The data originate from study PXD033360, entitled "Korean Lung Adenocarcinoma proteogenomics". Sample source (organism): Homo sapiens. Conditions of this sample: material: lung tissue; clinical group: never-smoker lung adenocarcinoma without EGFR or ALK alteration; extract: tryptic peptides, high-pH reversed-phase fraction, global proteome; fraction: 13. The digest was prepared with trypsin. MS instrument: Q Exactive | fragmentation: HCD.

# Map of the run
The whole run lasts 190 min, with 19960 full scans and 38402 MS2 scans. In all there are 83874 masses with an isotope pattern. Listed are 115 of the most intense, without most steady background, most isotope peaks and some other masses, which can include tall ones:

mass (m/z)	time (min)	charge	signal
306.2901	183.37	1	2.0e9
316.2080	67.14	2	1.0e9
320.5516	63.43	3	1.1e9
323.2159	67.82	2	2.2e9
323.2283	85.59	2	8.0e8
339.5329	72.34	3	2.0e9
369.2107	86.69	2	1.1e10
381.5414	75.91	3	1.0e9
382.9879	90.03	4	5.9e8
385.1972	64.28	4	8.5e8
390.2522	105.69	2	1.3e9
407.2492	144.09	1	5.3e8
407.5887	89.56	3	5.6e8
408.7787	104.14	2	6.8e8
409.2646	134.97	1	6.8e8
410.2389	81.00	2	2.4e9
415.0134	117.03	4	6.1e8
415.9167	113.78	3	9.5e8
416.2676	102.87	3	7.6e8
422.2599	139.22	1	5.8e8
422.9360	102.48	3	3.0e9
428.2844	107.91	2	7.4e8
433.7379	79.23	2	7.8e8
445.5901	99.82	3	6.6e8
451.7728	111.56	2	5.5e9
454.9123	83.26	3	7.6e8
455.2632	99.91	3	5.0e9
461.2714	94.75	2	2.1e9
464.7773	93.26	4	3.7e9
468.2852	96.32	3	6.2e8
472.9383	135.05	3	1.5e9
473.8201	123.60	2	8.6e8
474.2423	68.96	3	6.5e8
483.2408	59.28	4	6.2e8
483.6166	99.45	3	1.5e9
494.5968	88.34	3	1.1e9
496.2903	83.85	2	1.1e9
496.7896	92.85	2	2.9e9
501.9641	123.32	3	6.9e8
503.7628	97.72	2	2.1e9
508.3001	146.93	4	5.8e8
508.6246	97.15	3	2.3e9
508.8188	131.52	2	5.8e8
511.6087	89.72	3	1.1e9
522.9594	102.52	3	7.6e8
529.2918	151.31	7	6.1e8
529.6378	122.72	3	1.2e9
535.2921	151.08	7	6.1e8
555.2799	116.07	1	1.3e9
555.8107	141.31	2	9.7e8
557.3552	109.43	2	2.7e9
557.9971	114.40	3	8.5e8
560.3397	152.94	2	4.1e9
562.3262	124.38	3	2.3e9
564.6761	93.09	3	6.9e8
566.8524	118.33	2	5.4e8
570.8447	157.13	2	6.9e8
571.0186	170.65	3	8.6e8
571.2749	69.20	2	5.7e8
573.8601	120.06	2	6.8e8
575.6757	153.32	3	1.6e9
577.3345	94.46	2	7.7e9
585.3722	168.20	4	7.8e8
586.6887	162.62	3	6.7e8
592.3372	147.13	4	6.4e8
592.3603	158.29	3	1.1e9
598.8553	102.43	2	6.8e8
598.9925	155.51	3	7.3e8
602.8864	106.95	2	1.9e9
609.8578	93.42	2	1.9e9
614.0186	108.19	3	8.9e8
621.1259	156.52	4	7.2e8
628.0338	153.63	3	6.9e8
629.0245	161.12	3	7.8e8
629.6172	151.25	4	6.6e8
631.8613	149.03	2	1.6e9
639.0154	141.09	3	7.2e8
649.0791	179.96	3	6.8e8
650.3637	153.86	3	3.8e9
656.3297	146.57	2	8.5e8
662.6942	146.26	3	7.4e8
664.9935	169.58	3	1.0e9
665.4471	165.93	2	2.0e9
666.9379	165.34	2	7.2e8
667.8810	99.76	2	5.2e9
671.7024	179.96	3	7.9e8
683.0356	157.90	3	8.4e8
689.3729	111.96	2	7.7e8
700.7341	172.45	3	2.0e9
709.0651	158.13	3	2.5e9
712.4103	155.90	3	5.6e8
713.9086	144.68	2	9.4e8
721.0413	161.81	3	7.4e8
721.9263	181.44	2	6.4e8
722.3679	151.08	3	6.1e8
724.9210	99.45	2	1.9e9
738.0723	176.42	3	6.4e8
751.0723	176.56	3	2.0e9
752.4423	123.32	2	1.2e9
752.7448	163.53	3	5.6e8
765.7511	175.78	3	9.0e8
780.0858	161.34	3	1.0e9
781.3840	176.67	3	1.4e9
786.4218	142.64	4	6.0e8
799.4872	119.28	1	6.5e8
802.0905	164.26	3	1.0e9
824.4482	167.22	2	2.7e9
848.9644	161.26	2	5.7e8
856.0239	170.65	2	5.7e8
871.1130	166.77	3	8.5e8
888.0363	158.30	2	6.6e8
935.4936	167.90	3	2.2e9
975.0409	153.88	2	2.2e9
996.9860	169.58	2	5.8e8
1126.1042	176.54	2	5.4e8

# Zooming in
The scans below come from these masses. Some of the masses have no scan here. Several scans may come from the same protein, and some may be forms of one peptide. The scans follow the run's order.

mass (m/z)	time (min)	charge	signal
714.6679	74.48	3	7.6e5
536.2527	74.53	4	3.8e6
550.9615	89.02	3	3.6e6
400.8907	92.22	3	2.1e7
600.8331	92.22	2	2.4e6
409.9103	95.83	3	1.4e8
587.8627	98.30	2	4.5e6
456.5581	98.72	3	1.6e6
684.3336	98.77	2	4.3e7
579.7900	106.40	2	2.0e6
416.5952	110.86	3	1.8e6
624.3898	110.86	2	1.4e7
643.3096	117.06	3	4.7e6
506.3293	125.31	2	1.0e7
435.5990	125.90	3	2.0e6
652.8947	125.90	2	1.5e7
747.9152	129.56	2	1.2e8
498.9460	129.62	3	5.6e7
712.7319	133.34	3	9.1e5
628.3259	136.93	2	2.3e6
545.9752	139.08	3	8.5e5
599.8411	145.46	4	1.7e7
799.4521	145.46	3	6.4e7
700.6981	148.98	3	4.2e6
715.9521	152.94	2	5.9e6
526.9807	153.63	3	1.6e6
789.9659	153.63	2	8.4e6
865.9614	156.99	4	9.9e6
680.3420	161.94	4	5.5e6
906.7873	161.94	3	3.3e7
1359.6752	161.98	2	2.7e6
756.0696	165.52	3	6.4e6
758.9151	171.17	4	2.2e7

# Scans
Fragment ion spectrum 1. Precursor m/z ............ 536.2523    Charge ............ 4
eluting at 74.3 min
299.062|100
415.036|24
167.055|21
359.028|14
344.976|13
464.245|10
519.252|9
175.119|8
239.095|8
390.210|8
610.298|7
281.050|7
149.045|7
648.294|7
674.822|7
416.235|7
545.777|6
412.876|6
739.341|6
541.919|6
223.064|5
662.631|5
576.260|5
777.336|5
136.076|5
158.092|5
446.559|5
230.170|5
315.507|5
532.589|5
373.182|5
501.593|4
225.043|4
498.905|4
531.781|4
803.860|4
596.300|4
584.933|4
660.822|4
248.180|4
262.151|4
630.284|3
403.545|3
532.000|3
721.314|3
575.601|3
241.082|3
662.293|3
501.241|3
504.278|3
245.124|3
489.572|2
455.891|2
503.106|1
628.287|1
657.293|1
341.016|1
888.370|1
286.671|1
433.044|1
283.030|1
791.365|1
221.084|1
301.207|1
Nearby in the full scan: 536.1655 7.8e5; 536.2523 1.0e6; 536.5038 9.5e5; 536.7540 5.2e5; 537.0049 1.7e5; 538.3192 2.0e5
Fragment ions:
imm(Y)	136.076
y1-NH3+	158.092
y1+	175.119
intact tag	230.170
y2-NH3+	245.124
y2+	262.151
b3++	286.671
b1+	301.207
b6+++	315.507
y3-NH3+	373.182
y3+	390.210
b8+++	412.876
b2+	416.235
b9+++	455.891
b6-NH3++	464.245
b10+++	498.905
y4-H2O+	501.241
y4+	519.252
p-NH3++++	532.000
b11+++	541.919
b7-NH3++	545.777
y13+++	576.260
b12+++	584.933
b8-NH3++	610.298
y5-H2O+	630.284
y5+	648.294
b9-NH3++	674.822
y11++	721.314
b10-NH3++	739.341
y6+	777.336
b11-NH3++	803.860
y7-H2O+	888.370
Peptide: [TMT6plex]-ADRESRYEEEEEQSR
Estimated confidence: secure, 99%
Protein: FACT complex subunit SPT16 (SUPT16H, Q9Y5B9)

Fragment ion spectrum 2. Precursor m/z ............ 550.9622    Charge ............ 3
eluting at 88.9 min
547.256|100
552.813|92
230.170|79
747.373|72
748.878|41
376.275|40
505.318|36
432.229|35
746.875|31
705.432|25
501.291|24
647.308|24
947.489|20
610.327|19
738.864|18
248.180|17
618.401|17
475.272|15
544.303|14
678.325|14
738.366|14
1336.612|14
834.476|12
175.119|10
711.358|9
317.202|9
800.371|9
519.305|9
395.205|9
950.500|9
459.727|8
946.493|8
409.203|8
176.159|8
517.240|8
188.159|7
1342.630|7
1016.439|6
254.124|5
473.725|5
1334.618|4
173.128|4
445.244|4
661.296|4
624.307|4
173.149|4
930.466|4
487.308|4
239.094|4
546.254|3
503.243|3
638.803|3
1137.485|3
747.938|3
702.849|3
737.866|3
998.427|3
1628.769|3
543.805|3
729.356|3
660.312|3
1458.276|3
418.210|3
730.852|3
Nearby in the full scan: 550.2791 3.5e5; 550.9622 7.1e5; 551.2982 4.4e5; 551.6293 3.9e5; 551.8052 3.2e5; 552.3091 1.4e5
Fragment ions:
intact tag	230.170
b1+	317.202
y1+	376.275
b5++	409.203
b2+	432.229
b6++	473.725
y2-H2O+	487.308
y2+	505.318
b7++	517.240
y7-H2O++	543.805
y7-NH3++	544.303
b3+	547.256
y7++	552.813
y8++	610.327
y3+	618.401
b4+	661.296
y4+	705.432
b5-NH3+	800.371
y5+	834.476
b7-NH3+	1016.439
Peptide: [TMT6plex]-SDDNRESLEK[TMT6plex]
Estimated confidence: secure, 99%
Protein: UMP-CMP kinase (CMPK1, P30085)

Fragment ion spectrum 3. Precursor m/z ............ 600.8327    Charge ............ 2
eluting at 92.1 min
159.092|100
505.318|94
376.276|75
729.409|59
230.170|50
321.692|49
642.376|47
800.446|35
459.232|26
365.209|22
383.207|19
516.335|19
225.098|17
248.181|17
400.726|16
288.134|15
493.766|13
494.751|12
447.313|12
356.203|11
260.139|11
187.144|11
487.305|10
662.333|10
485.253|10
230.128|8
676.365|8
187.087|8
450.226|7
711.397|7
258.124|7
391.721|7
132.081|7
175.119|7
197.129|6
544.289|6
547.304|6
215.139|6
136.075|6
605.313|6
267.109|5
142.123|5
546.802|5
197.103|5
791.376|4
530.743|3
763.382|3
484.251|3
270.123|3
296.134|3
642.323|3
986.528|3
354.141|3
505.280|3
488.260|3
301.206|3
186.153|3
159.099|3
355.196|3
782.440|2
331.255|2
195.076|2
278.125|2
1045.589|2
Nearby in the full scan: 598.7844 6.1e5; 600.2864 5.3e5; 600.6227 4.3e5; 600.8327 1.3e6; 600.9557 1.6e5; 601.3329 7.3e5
Fragment ions:
imm(W)	159.092
a2+	187.144
internal-SH-CO	197.103
b2-H2O+	197.129
b2+	215.139
internal-SH	225.098
internal-WA-CO	230.128
intact tag	230.170
internal-WA	258.124
internal-TW-CO	260.139
internal-HE	267.109
internal-TW-H2O	270.123
internal-ASH-H2O	278.125
internal-TW	288.134
internal-ASH	296.134
internal-SHE	354.141
y4-H2O++	356.203
y4++	365.209
y1+	376.276
b3-H2O+	383.207
y5-H2O++	391.721
y5++	400.726
y6-NH3++	485.253
y2-H2O+	487.305
y6++	493.766
y2+	505.318
y7++	544.289
y3+	642.376
y4-H2O+	711.397
y4+	729.409
y5-H2O+	782.440
y5+	800.446
y6+	986.528
Peptide: LTWASHEK[TMT6plex]
Estimated confidence: secure, 99%
Protein: Protein S100-A9 (S100A9, P06702)

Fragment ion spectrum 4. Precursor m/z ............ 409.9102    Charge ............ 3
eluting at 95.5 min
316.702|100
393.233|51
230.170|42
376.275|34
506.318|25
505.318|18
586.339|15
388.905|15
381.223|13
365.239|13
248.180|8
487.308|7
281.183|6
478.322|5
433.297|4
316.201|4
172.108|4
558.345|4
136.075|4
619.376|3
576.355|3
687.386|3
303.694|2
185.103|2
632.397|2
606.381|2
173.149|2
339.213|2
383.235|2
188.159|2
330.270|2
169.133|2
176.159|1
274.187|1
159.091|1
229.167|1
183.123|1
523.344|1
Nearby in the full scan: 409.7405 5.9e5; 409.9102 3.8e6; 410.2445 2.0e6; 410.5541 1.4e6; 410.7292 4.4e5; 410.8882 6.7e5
Fragment ions: none made
Peptide: not identified

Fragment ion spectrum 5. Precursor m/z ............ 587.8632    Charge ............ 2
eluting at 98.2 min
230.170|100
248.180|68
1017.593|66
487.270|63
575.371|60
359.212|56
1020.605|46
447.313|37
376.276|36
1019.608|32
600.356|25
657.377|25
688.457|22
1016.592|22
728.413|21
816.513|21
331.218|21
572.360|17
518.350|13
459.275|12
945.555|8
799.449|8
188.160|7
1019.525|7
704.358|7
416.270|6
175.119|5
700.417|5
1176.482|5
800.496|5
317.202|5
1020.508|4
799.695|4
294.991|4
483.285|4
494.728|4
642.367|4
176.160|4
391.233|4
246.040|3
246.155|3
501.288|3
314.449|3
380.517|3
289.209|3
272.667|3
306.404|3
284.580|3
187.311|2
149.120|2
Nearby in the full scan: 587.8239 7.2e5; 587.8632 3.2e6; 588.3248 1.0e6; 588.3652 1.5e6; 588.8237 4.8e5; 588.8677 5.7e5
Fragment ions:
intact tag	230.170
a1+	331.218
b1+	359.212
y1+	376.276
y2+	447.313
a2+	459.275
b2+	487.270
y3+	518.350
a3+	572.360
y4+	575.371
b3+	600.356
b4+	657.377
y5+	688.457
a5+	700.417
b5+	728.413
b6+	799.449
y6+	816.513
Peptide: [TMT6plex]-EQIGAAK[TMT6plex]
Estimated confidence: secure, 99%
Protein: Rho GTPase-activating protein 42 (ARHGAP42, A6NI28) (or a close relative)

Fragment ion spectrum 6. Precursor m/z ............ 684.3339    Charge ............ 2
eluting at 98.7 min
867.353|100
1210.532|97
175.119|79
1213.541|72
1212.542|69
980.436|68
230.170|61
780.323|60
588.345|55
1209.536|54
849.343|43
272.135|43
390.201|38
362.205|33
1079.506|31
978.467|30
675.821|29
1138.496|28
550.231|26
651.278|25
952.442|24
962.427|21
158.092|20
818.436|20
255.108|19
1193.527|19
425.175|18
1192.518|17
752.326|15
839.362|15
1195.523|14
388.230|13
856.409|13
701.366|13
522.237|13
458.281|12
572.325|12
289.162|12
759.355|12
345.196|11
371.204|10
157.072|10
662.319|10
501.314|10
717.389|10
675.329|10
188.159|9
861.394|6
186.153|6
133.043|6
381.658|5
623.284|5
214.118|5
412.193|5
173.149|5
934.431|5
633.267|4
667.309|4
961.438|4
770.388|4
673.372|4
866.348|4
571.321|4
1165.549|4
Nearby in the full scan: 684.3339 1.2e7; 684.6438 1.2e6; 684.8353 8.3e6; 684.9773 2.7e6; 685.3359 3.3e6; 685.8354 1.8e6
Fragment ions:
imm(C(cam))	133.043
y1-NH3+	158.092
y1+	175.119
internal-VN	214.118
intact tag	230.170
y2-NH3+	272.135
y2+	289.162
a1+	362.205
y3-NH3+	371.204
y3+	388.230
b1+	390.201
y4+	501.314
a2+	522.237
b2+	550.231
y5-NH3+	571.321
y5+	588.345
a3+	623.284
b3-H2O+	633.267
b3+	651.278
p-H2O++	675.329
p-NH3++	675.821
y6+	717.389
a4+	752.326
b4+	780.323
y7+	818.436
a5+	839.362
b5-H2O+	849.343
b5+	867.353
a6+	952.442
y8-NH3+	961.438
b6-H2O+	962.427
y8+	978.467
b6+	980.436
b7+	1079.506
Peptide: [TMT6plex]-C[Carbamidomethyl]C[Carbamidomethyl]TESLVNR
Estimated confidence: secure, 99%
Protein: Albumin (ALB, P02768)

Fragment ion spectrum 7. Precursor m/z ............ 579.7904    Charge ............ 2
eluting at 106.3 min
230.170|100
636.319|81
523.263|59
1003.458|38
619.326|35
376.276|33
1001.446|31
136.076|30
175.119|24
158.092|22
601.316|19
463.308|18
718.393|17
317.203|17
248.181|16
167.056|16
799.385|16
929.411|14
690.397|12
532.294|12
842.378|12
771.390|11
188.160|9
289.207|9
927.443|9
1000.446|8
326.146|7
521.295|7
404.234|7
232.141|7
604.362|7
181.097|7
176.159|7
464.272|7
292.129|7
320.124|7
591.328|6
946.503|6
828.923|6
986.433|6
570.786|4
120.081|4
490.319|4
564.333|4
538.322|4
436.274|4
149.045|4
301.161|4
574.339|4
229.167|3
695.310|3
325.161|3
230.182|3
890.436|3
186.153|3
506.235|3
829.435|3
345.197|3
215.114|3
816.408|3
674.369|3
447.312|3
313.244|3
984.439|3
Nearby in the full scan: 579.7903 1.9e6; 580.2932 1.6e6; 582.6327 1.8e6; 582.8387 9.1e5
Fragment ions:
imm(F)	120.081
imm(Y)	136.076
y1-NH3+	158.092
y1+	175.119
y2-NH3+	215.114
intact tag	230.170
y2+	232.141
a1+	289.207
b1+	317.203
internal-FGD	320.124
a2+	436.274
b2+	464.272
y4-NH3+	506.235
b3+	521.295
y4+	523.263
p-H2O++	570.786
b4+	636.319
y6+	695.310
a5+	771.390
b5+	799.385
y7+	842.378
b6+	927.443
Peptide: [TMT6plex]-SFGDYQGR
Estimated confidence: secure, 99%
Protein: Hyaluronan and proteoglycan link protein 3 (HAPLN3, Q96S86)

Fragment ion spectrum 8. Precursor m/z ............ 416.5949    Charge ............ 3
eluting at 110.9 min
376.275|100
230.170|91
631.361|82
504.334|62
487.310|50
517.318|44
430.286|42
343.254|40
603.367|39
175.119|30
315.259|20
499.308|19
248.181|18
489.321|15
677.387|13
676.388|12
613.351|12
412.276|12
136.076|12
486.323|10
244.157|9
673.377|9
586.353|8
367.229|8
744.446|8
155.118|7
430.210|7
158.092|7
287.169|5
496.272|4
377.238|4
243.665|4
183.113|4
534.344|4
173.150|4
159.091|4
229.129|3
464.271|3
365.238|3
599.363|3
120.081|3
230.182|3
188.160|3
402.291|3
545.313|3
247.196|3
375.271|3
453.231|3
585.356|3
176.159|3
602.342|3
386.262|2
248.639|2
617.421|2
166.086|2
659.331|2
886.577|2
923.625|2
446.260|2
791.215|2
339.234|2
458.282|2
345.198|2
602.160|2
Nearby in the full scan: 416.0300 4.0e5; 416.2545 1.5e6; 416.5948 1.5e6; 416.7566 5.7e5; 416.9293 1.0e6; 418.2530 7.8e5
Fragment ions:
intact tag	230.170
y2-NH3++	244.157
a1+	315.259
b1+	343.254
y1+	376.275
a2+	402.291
b2-H2O+	412.276
b2+	430.286
y2-H2O+	486.323
y2-NH3+	487.310
a3+	489.321
b3-H2O+	499.308
y2+	504.334
b3+	517.318
a4+	603.367
b4-H2O+	613.351
y3+	617.421
b4+	631.361
b5+	744.446
Peptide: [TMT6plex]-ISSNIQK[TMT6plex]
Estimated confidence: secure, 99%
Protein: Syntaxin-7 (STX7, O15400)

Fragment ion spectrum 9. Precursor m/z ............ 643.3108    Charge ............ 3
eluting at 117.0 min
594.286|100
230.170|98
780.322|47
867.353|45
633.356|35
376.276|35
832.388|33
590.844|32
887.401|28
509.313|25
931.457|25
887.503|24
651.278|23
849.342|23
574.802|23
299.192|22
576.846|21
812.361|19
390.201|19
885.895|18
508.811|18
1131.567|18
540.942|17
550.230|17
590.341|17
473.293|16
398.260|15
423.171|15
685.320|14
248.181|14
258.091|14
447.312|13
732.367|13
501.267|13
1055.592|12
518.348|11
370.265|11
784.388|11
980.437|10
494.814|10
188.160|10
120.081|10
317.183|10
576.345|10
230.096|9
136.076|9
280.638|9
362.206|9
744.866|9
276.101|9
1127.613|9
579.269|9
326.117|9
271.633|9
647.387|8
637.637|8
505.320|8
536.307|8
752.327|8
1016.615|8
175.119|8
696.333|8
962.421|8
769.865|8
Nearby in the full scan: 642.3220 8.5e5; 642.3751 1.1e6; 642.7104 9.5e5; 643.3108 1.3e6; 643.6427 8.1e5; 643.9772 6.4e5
Compared with scan 6, the neutral mass is about 560.26 Da heavier. The peaks in common include scan 6's b1+, b2+, b3+, b4+, b5+ and b6+.
Fragment ions:
imm(F)	120.081
intact tag	230.170
y2+	326.117
a1+	362.206
b1+	390.201
y3+	423.171
b2+	550.230
y9++	574.802
y4+	579.269
p-NH3+++	637.637
b3+	651.278
b10-NH3++	744.866
a4+	752.327
y12++	769.865
b4+	780.322
y6-NH3+	832.388
b5-H2O+	849.342
b5+	867.353
y7-NH3+	931.457
b6-H2O+	962.421
b6+	980.437
y9-NH3+	1131.567
Peptide: [TMT6plex]-C[Carbamidomethyl]C[Carbamidomethyl]TESLVNRRPC[Carbamidomethyl]F
Estimated confidence: secure, 99%
Protein: Albumin (ALB, P02768)

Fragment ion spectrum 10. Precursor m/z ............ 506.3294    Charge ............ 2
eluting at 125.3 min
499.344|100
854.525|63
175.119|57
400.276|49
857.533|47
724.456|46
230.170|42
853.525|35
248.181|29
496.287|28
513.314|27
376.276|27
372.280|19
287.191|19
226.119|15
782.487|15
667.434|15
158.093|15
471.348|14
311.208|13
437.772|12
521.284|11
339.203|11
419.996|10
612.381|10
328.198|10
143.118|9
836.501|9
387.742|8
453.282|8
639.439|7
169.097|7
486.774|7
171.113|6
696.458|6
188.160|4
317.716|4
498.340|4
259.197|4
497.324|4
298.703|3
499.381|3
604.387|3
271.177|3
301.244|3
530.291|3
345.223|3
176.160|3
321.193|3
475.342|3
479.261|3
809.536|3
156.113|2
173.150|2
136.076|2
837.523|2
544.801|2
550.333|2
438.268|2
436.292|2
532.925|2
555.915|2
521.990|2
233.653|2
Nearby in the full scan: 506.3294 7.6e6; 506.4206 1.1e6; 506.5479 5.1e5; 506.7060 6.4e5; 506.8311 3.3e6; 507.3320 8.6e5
Fragment ions:
internal-GI-CO	143.118
y1-NH3+	158.093
internal-PA	169.097
internal-GI	171.113
y1+	175.119
internal-PAG	226.119
intact tag	230.170
a1+	259.197
y2-NH3+	271.177
b1+	287.191
y3-NH3+	328.198
internal-PAGI	339.203
y3+	345.223
a2+	372.280
b2+	400.276
a3+	471.348
y5-NH3+	496.287
p-H2O++	497.324
b3+	499.344
y5+	513.314
y6+	612.381
a5+	639.439
b5+	667.434
a6+	696.458
b6+	724.456
Peptide: [TMT6plex]-GLVPAGIR
Estimated confidence: secure, 99%
Protein: Mitochondrial dicarboxylate carrier (SLC25A10, Q9UBX3)

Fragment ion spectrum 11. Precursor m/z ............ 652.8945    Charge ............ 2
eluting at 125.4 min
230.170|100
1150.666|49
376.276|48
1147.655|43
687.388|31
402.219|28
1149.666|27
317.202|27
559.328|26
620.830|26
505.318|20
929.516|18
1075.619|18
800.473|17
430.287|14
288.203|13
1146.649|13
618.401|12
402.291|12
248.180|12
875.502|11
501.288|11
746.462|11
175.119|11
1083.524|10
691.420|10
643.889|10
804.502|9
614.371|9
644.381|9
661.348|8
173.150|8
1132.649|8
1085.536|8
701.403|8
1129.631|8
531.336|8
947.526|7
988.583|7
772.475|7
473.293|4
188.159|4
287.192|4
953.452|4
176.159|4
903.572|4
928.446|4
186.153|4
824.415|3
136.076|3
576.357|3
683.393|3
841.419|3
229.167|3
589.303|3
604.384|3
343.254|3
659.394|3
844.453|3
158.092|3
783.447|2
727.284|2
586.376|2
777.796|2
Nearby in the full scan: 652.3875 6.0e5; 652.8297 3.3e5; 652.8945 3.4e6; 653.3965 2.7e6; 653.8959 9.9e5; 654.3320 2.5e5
Fragment ions:
intact tag	230.170
b1+	287.192
y1+	376.276
b2+	402.219
a3+	473.293
b3+	501.288
y2+	505.318
y3-H2O+	586.376
y3+	604.384
b4+	614.371
p-H2O++	643.889
p-NH3++	644.381
b5-H2O+	683.393
y4+	691.420
b5+	701.403
a6+	772.475
b6+	800.473
y5+	804.502
y6+	903.572
b7+	929.516
Peptide: [TMT6plex]-GDVISVEK[TMT6plex]
Estimated confidence: secure, 99%
Protein: Integrin-linked kinase-associated serine/threonine phosphatase 2C (ILKAP, Q9H0C8)

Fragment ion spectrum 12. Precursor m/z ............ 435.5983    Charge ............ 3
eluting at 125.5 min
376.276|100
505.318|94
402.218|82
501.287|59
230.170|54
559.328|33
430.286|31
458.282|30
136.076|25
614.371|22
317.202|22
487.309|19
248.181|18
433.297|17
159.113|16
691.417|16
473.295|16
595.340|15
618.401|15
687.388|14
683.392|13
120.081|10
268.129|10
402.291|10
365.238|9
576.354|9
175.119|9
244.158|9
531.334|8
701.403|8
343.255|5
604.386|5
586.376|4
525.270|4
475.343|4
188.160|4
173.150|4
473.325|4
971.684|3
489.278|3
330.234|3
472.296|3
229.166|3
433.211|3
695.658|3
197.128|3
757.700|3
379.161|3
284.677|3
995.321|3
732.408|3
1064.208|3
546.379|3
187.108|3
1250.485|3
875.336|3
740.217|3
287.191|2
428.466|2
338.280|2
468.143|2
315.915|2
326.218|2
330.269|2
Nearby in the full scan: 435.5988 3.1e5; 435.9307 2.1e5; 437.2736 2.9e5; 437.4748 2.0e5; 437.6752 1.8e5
Same neutral mass as scan 11, at another charge and at about the same time. Shared peaks include that scan's b2+, b3+, b4+, b5+, y1+, y2+, y3+ and y4+.
Fragment ions:
internal-SV-CO	159.113
internal-SV	187.108
intact tag	230.170
y2-H2O++	244.158
b1+	287.191
y1+	376.276
b2+	402.218
a3+	473.295
y2-H2O+	487.309
b3+	501.287
y2+	505.318
y3-H2O+	586.376
y3+	604.386
b4+	614.371
b5-H2O+	683.392
y4+	691.417
b5+	701.403
Peptide: [TMT6plex]-GDVISVEK[TMT6plex]
Estimated confidence: secure, 99%
Protein: Integrin-linked kinase-associated serine/threonine phosphatase 2C (ILKAP, Q9H0C8)

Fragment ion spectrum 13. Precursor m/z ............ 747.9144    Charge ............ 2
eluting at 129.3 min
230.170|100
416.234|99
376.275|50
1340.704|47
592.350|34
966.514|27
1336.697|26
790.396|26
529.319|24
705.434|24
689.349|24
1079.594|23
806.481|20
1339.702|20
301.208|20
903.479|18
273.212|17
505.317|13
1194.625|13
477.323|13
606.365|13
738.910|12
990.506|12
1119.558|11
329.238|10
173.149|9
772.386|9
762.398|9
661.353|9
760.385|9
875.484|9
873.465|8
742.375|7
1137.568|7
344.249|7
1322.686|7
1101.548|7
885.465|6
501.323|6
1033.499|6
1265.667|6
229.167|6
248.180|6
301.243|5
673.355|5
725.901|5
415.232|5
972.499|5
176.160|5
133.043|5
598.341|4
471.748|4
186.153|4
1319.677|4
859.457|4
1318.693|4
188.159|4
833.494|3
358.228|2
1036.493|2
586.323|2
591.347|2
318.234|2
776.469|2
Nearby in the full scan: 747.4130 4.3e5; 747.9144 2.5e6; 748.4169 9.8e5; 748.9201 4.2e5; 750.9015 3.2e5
Fragment ions:
imm(C(cam))	133.043
intact tag	230.170
a1+	273.212
b1+	301.208
y1+	376.275
b2+	416.234
a3+	501.323
y2+	505.317
b3+	529.319
y3+	592.350
a4+	661.353
b4+	689.349
y4+	705.434
p-H2O++	738.910
a5+	762.398
b5-H2O+	772.386
b5+	790.396
y5+	806.481
a6+	875.484
b6-H2O+	885.465
b6+	903.479
y6+	966.514
b7-H2O+	972.499
b7+	990.506
y7+	1079.594
b8-H2O+	1101.548
b8+	1119.558
y8+	1194.625
Peptide: [TMT6plex]-ADIC[Carbamidomethyl]TLSEK[TMT6plex]
Estimated confidence: secure, 99%
Protein: Albumin (ALB, P02768)

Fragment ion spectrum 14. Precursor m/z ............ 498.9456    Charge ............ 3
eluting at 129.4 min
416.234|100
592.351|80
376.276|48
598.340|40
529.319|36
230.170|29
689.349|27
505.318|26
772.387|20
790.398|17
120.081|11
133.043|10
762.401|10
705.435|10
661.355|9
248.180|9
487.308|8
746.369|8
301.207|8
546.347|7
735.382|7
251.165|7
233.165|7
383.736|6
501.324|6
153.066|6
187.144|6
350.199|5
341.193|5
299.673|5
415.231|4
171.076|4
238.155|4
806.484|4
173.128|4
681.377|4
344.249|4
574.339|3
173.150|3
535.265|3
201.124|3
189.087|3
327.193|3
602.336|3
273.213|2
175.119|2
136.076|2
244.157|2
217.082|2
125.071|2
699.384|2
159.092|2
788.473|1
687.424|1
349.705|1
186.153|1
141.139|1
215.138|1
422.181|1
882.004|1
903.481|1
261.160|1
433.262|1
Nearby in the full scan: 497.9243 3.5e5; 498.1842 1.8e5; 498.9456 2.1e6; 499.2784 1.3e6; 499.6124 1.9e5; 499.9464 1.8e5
The same neutral mass as scan 13, in a different charge state and at about the same time. The peaks in common include that scan's b4+, b5+, b6+, y1+, y2+, y3+, y4+ and y5+.
Fragment ions:
imm(C(cam))	133.043
internal-LS-CO	173.128
internal-TL-CO	187.144
internal-SE-CO	189.087
internal-LS	201.124
internal-TL	215.138
internal-SE	217.082
intact tag	230.170
y2-H2O++	244.157
a1+	273.213
b1+	301.207
y1+	376.276
b2+	416.234
y2-H2O+	487.308
a3+	501.324
y2+	505.318
b3+	529.319
y3-H2O+	574.339
y3+	592.351
a4+	661.355
y4-H2O+	687.424
b4+	689.349
y4+	705.435
a5+	762.401
b5-H2O+	772.387
y5-H2O+	788.473
b5+	790.398
y5+	806.484
b6+	903.481
Peptide: [TMT6plex]-ADIC[Carbamidomethyl]TLSEK[TMT6plex]
Estimated confidence: secure, 99%
Protein: Albumin (ALB, P02768)

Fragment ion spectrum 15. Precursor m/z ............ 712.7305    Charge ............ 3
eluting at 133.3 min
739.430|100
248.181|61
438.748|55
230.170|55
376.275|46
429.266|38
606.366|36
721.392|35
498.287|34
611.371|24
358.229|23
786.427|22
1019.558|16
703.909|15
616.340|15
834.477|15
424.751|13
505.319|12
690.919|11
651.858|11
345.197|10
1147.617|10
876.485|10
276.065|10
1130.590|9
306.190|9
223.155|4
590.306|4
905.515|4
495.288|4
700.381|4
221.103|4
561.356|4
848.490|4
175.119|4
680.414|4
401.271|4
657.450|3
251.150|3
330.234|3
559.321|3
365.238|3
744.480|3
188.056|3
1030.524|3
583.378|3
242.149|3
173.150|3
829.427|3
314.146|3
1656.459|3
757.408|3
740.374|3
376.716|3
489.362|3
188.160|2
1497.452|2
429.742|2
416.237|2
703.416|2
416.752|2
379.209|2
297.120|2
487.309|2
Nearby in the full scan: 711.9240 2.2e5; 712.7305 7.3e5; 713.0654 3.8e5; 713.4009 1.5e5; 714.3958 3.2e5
Fragment ions:
internal-HI-CO	223.155
intact tag	230.170
internal-IQ	242.149
internal-HI	251.150
internal-QNA	314.146
a1+	330.234
b1+	358.229
y1+	376.275
internal-IQH	379.209
a2+	401.271
b2+	429.266
b6-H2O++	429.742
b6++	438.748
y2-H2O+	487.309
b7++	495.288
b3+	498.287
y2+	505.319
b8++	559.321
a4+	583.378
y3+	606.366
b4+	611.371
b9++	616.340
b10++	651.858
y4+	721.392
b5+	739.430
b12-NH3++	757.408
y5+	834.477
a6+	848.490
b6+	876.485
y6+	905.515
y7+	1019.558
y8-NH3+	1130.590
y8+	1147.617
Peptide: [TMT6plex]-QAS[Dehydrated]IQHIQNAIDTEK[TMT6plex]
Estimated confidence: probable, 90%
Protein: ATP synthase peripheral stalk subunit b, mitochondrial (ATP5PB, P24539)

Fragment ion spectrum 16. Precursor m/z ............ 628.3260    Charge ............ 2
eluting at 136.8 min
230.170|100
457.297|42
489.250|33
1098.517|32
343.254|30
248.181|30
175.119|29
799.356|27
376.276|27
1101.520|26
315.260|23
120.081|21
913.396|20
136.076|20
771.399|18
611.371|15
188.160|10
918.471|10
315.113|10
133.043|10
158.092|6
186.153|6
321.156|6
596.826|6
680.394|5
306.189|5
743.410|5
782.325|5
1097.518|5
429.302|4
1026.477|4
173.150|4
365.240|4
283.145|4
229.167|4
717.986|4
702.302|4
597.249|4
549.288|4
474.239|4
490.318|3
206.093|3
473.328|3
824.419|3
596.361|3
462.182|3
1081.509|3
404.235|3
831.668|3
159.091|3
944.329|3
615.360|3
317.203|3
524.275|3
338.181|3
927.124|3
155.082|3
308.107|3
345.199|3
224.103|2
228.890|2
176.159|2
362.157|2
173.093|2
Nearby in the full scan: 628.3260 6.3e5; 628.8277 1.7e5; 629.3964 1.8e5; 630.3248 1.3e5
Fragment ions:
imm(F)	120.081
imm(C(cam))	133.043
imm(Y)	136.076
internal-PG	155.082
y1-NH3+	158.092
y1+	175.119
intact tag	230.170
internal-C[Carbamidomethyl]F	308.107
internal-PGC[Carbamidomethyl]	315.113
a1+	315.260
y2-NH3+	321.156
y2+	338.181
b1+	343.254
a2+	429.302
b2+	457.297
internal-PGC[Carbamidomethyl]F	462.182
b4+	611.371
y5+	702.302
a5+	743.410
b5+	771.399
y6-NH3+	782.325
y6+	799.356
y7+	913.396
b6+	918.471
Peptide: [TMT6plex]-LNPGC[Carbamidomethyl]FYR
Estimated confidence: secure, 99%
Protein: Fibronectin type-III domain-containing protein 3A (FNDC3A, Q9Y2H6)

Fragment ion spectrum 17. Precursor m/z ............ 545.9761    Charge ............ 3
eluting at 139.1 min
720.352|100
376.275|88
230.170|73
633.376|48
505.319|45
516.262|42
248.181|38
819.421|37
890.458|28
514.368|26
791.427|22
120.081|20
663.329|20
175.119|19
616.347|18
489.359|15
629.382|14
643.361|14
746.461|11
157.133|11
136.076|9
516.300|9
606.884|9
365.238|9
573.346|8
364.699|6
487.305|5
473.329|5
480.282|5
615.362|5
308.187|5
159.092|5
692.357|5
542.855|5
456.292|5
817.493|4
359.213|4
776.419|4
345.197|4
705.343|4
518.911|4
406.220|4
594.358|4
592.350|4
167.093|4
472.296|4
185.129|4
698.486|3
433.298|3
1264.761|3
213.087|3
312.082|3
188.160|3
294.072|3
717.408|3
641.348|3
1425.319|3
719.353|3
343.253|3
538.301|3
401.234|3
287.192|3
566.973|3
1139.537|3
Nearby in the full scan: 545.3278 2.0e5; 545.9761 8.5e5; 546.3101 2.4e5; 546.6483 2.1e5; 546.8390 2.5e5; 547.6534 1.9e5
Fragment ions:
imm(F)	120.081
internal-AI-CO	157.133
internal-AI	185.129
intact tag	230.170
b1+	287.192
y3-H2O++	308.187
y1+	376.275
b2+	401.234
y2-H2O+	487.305
y2+	505.319
b3+	516.262
y3-H2O+	615.362
y3-NH3+	616.347
y3+	633.376
b4+	663.329
a5+	692.357
b5+	720.352
y4+	746.461
a6+	791.427
y5+	817.493
b6+	819.421
b7+	890.458
Peptide: [TMT6plex]-GNDFGVAIQEK[TMT6plex]
Estimated confidence: secure, 99%
Protein: Proteasome activator complex subunit 2 (PSME2, Q9UL46)

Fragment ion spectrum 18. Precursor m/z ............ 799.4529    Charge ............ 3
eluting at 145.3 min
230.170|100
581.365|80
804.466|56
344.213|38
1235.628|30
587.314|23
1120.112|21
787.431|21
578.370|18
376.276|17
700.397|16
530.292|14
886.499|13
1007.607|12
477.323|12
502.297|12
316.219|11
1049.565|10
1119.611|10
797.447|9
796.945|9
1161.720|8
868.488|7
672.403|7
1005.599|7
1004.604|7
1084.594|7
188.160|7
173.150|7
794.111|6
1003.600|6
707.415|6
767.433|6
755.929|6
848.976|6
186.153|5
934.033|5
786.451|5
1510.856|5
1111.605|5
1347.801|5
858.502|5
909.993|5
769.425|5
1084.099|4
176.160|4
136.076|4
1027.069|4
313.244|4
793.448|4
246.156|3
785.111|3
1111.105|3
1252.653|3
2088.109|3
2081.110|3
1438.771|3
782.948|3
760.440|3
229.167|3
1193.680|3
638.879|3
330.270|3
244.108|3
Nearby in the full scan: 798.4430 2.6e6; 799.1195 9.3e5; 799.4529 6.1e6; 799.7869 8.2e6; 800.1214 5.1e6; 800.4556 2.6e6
Fragment ions:
imm(Y)	136.076
intact tag	230.170
internal-WG	244.108
a1+	316.219
b1+	344.213
y1+	376.276
y2+	477.323
a2+	502.297
b2+	530.292
y3+	578.370
y6++	581.365
b3+	587.314
y7++	638.879
a4+	672.403
b4+	700.397
y4+	707.415
y9++	755.929
b5-H2O+	769.425
y5-H2O+	786.451
b5+	787.431
p-H2O+++	793.448
b10++	796.945
b10++ M+1	797.447
y5+	804.466
y11++	848.976
a6+	858.502
b6-H2O+	868.488
b6+	886.499
b12++	909.993
y13++	934.033
y14++	1027.069
b7+	1049.565
y6+	1161.720
b9+	1235.628
y9+	1510.856
Peptide: [TMT6plex]-NWGLSVYADK[TMT6plex]PETTK[TMT6plex]
Estimated confidence: secure, 99%
Protein: Alpha-1-acid glycoprotein 1 (ORM1, P02763)

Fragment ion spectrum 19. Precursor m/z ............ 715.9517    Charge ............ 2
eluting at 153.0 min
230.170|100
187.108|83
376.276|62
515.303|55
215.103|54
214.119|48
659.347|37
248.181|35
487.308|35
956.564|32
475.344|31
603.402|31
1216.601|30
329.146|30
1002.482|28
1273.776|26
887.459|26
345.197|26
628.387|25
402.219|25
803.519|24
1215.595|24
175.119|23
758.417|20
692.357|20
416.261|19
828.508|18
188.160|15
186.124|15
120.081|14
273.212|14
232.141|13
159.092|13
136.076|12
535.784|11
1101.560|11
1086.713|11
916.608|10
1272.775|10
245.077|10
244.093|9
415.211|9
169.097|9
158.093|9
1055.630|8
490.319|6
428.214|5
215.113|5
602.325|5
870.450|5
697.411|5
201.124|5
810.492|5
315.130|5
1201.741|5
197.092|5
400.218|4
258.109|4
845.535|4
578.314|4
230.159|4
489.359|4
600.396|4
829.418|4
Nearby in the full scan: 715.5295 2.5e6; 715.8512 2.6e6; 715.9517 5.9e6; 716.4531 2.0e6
Fragment ions:
intact tag	230.170
b1+	345.197
y1+	376.276
b2+	402.219
a3+	487.308
y2+	489.359
b3+	515.303
a4+	600.396
b4+	628.387
y5+	803.519
y6+	916.608
b8+	1055.630
y8+	1086.713
Peptide: [TMT6plex]-DGLIQVSIK[TMT6plex]
Estimated confidence: probable, 95%
Protein: Calpain small subunit 2 (CAPNS2, Q96L46)

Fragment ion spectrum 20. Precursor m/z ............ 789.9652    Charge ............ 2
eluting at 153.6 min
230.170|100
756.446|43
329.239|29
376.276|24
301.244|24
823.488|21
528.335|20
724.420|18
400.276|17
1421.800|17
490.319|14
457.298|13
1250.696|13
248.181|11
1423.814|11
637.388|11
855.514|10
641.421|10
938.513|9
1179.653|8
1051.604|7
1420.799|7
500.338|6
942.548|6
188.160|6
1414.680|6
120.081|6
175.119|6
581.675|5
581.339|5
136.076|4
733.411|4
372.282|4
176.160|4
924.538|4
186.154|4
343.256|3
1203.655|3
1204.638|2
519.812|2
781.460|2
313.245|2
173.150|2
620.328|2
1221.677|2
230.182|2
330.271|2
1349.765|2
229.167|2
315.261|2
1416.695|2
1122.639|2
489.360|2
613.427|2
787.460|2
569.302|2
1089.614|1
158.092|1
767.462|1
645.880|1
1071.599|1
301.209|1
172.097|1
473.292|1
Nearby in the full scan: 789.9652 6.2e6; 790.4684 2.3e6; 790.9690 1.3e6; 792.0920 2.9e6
Fragment ions:
imm(F)	120.081
intact tag	230.170
a1+	301.244
b1+	329.239
a2+	372.282
y1+	376.276
b2+	400.276
b3+	457.298
y2-NH3+	473.292
y2+	490.319
a4+	500.338
b4+	528.335
a5+	613.427
y3+	637.388
b5+	641.421
y4+	724.420
b6+	756.446
p-NH3++	781.460
y5+	823.488
b7+	855.514
b8-H2O+	924.538
y6+	938.513
b8+	942.548
y7+	1051.604
b9-H2O+	1071.599
b9+	1089.614
y8+	1122.639
y9+	1179.653
b10+	1203.655
y10+	1250.696
Peptide: [TMT6plex]-VAGALDVSFNK[TMT6plex]
Estimated confidence: secure, 99%
Protein: COP9 signalosome complex subunit 8 (COPS8, Q99627)

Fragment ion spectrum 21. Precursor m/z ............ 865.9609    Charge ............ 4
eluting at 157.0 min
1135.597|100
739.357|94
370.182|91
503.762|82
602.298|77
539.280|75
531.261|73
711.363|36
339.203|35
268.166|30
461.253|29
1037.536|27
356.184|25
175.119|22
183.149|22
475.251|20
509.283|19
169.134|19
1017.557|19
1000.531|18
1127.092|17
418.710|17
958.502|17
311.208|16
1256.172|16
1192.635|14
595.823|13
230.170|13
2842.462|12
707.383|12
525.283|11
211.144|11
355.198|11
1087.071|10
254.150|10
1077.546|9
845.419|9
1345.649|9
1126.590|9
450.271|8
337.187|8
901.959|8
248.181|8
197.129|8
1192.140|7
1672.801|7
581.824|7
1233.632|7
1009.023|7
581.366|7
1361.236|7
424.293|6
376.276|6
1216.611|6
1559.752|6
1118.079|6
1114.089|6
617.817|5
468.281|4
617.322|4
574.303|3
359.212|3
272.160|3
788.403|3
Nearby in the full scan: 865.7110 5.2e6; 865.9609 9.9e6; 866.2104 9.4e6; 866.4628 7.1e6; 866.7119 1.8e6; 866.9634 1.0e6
Fragment ions:
internal-PV-CO	169.134
y1+	175.119
internal-PL-CO	183.149
internal-PV	197.129
internal-PL	211.144
intact tag	230.170
internal-PVG	254.150
internal-PLG	268.166
internal-GTL	272.160
internal-PLGA	339.203
internal-PVGT	355.198
b1+	359.212
b5++	370.182
b6++	418.710
internal-PVGTL	468.281
b7++	475.251
b8++	503.762
y9++	509.283
b3+	531.261
b9++	539.280
a4+	574.303
internal-PVGTLI	581.366
b10++	595.823
b4+	602.298
y11++	617.322
y6+	707.383
a5+	711.363
b5+	739.357
y14++	788.403
y15++	845.419
y16++	901.959
y17++	958.502
y9-NH3+	1000.531
y18++	1009.023
y9+	1017.557
y19++	1037.536
b9+	1077.546
y20++	1087.071
y21-H2O++	1126.590
y21-NH3++	1127.092
y21++	1135.597
y22++	1192.140
y22++ M+1	1192.635
y11-NH3+	1216.611
y11+	1233.632
y24++	1256.172
y12-NH3+	1345.649
y26++	1361.236
y15-NH3+	1672.801
Peptide: [TMT6plex]-EGDAHPLGALPVGTLINNVESEPGRGAQYIR isolated at M+1
Estimated confidence: secure, 99%
Protein: Large ribosomal subunit protein uL2m (MRPL2, Q5T653)

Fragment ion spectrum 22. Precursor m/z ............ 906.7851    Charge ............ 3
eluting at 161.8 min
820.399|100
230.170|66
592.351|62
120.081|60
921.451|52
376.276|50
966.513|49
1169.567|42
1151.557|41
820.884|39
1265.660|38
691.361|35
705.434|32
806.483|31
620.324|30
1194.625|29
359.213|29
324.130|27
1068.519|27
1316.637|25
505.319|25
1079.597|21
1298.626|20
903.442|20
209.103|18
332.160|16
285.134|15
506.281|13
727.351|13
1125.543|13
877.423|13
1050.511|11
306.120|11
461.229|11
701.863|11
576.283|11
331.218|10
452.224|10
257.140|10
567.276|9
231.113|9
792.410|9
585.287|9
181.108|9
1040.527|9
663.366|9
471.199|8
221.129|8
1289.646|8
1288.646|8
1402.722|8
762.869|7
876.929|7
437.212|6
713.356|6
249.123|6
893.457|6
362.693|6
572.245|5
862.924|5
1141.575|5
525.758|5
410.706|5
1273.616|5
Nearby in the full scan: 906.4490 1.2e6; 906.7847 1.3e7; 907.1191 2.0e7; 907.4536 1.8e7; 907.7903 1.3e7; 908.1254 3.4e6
Relative to scan 14, the neutral mass is about 1223.52 Da heavier. Recurring here: scan 14's y1+, y2+, y3+, y4+ and y5+.
Fragment ions:
imm(F)	120.081
internal-HA-CO	181.108
internal-HA	209.103
internal-TF-CO	221.129
intact tag	230.170
internal-TF-H2O	231.113
internal-TF	249.123
internal-FH-CO	257.140
internal-FH	285.134
internal-HAD	324.130
a1+	331.218
b1+	359.213
y1+	376.276
internal-HADI	437.212
internal-FHAD	471.199
y2+	505.319
b2+	506.281
y3+	592.351
b3+	620.324
a4+	663.366
b4+	691.361
y10++	701.863
y4+	705.434
b10++	727.351
b11++	762.869
a5+	792.410
y5+	806.483
b5+	820.399
b13++	876.929
b13++ M+1	877.423
a6+	893.457
b6-H2O+	903.442
b6+	921.451
y6+	966.513
a7+	1040.527
b7-H2O+	1050.511
b7+	1068.519
y7+	1079.597
a8+	1141.575
b8-H2O+	1151.557
b8+	1169.567
y8+	1194.625
y9+	1265.660
a9+	1288.646
a9+ M+1	1289.646
b9-H2O+	1298.626
b9+	1316.637
y10+	1402.722
Peptide: [TMT6plex]-EFNAETFTFHADIC[Carbamidomethyl]TLSEK[TMT6plex]
Estimated confidence: secure, 99%
Protein: Albumin (ALB, P02768)

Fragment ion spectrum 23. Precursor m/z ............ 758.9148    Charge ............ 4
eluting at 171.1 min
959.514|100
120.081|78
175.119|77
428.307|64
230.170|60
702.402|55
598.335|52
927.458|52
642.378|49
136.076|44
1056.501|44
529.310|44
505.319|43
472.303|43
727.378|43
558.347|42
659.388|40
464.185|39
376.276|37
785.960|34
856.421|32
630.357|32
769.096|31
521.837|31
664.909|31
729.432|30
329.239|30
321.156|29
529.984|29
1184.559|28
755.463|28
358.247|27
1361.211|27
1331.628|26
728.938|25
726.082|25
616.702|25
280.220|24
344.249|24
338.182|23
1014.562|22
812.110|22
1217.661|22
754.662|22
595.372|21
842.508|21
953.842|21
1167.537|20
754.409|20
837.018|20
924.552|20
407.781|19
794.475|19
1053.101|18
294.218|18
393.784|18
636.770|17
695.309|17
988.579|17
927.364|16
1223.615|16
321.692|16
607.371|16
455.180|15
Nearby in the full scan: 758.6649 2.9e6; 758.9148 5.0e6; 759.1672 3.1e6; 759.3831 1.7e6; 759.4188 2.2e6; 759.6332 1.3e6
Fragment ions:
imm(F)	120.081
imm(Y)	136.076
y1+	175.119
intact tag	230.170
b1++	294.218
y2-NH3+	321.156
y2+	338.182
b2++	358.247
b3++	407.781
b4++	472.303
b5++	521.837
b9+++	529.984
b6++	595.372
y4+	598.335
b11+++	616.702
b12+++	659.388
b7-NH3++	664.909
b13+++	702.402
b14+++	726.082
y5+	727.378
b8-NH3++	728.938
p-NH3++++	754.409
p-NH3++++ M+1	754.662
b15+++	769.096
b9-NH3++	785.960
b9++	794.475
b16+++	812.110
b10-NH3++	842.508
y6+	856.421
b11++	924.552
y7+	927.458
b12++	988.579
b13++	1053.101
y8+	1056.501
y9-NH3+	1167.537
y9+	1184.559
b16++	1217.661
y10+	1331.628
Peptide: [TMT6plex]-K[TMT6plex]QVEVFRQNLFQEAEEFLYR isolated at M+1
Estimated confidence: secure, 99%
Protein: Proteasome activator complex subunit 2 (PSME2, Q9UL46)

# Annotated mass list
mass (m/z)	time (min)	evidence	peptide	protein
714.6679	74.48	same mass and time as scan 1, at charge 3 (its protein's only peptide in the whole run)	[TMT6plex]-ADRESRYEEEEEQSR	SUPT16H (rests on one peptide)
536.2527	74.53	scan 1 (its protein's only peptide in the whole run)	[TMT6plex]-ADRESRYEEEEEQSR	SUPT16H (rests on one peptide)
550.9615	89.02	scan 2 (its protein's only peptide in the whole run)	[TMT6plex]-SDDNRESLEK[TMT6plex]	CMPK1 (rests on one peptide)
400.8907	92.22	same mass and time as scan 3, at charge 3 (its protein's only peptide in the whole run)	LTWASHEK[TMT6plex]	S100A9 (rests on one peptide)
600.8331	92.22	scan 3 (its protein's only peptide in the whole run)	LTWASHEK[TMT6plex]	S100A9 (rests on one peptide)
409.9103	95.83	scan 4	unknown	-
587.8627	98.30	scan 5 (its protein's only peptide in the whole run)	[TMT6plex]-EQIGAAK[TMT6plex]	ARHGAP42 (or a close relative) (rests on one peptide)
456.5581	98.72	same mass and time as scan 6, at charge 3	[TMT6plex]-C[Carbamidomethyl]C[Carbamidomethyl]TESLVNR	ALB
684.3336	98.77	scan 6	[TMT6plex]-C[Carbamidomethyl]C[Carbamidomethyl]TESLVNR	ALB
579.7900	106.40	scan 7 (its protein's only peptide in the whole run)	[TMT6plex]-SFGDYQGR	HAPLN3 (rests on one peptide)
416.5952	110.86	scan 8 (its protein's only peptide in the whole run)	[TMT6plex]-ISSNIQK[TMT6plex]	STX7 (rests on one peptide)
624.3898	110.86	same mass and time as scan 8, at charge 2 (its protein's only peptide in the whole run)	[TMT6plex]-ISSNIQK[TMT6plex]	STX7 (rests on one peptide)
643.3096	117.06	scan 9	[TMT6plex]-C[Carbamidomethyl]C[Carbamidomethyl]TESLVNRRPC[Carbamidomethyl]F	ALB
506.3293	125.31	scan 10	[TMT6plex]-GLVPAGIR	SLC25A10
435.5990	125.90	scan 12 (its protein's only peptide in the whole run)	[TMT6plex]-GDVISVEK[TMT6plex]	ILKAP (rests on one peptide)
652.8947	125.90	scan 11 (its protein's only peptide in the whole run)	[TMT6plex]-GDVISVEK[TMT6plex]	ILKAP (rests on one peptide)
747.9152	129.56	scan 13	[TMT6plex]-ADIC[Carbamidomethyl]TLSEK[TMT6plex]	ALB
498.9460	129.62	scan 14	[TMT6plex]-ADIC[Carbamidomethyl]TLSEK[TMT6plex]	ALB
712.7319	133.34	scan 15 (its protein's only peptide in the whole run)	[TMT6plex]-QAS[Dehydrated]IQHIQNAIDTEK[TMT6plex]	ATP5PB (rests on one peptide)
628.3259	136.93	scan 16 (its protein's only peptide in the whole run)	[TMT6plex]-LNPGC[Carbamidomethyl]FYR	FNDC3A (rests on one peptide)
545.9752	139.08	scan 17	[TMT6plex]-GNDFGVAIQEK[TMT6plex]	PSME2
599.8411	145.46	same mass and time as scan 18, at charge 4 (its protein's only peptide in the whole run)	[TMT6plex]-NWGLSVYADK[TMT6plex]PETTK[TMT6plex]	ORM1 (rests on one peptide)
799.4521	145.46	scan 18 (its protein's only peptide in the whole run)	[TMT6plex]-NWGLSVYADK[TMT6plex]PETTK[TMT6plex]	ORM1 (rests on one peptide)
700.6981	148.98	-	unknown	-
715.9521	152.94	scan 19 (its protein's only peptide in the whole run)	[TMT6plex]-DGLIQVSIK[TMT6plex]	CAPNS2 (rests on one peptide)
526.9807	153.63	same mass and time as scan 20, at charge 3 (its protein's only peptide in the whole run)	[TMT6plex]-VAGALDVSFNK[TMT6plex]	COPS8 (rests on one peptide)
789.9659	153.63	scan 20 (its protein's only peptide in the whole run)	[TMT6plex]-VAGALDVSFNK[TMT6plex]	COPS8 (rests on one peptide)
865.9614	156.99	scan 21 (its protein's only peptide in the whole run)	[TMT6plex]-EGDAHPLGALPVGTLINNVESEPGRGAQYIR isolated at M+1	MRPL2 (rests on one peptide)
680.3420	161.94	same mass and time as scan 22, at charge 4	[TMT6plex]-EFNAETFTFHADIC[Carbamidomethyl]TLSEK[TMT6plex]	ALB
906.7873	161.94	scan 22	[TMT6plex]-EFNAETFTFHADIC[Carbamidomethyl]TLSEK[TMT6plex]	ALB
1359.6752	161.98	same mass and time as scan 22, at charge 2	[TMT6plex]-EFNAETFTFHADIC[Carbamidomethyl]TLSEK[TMT6plex]	ALB
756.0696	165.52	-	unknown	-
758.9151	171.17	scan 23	[TMT6plex]-K[TMT6plex]QVEVFRQNLFQEAEEFLYR isolated at M+1	PSME2

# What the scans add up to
- Scans 6, 9, 13, 14 and 22: 4 peptides of Albumin (ALB, P02768). These scans cover residues 500-512 and 525-543 of its 609 residues.
- Scans 17 and 23: 2 peptides of Proteasome activator complex subunit 2 (PSME2, Q9UL46). These scans cover residues 15-34 and 135-145 of its 239 residues.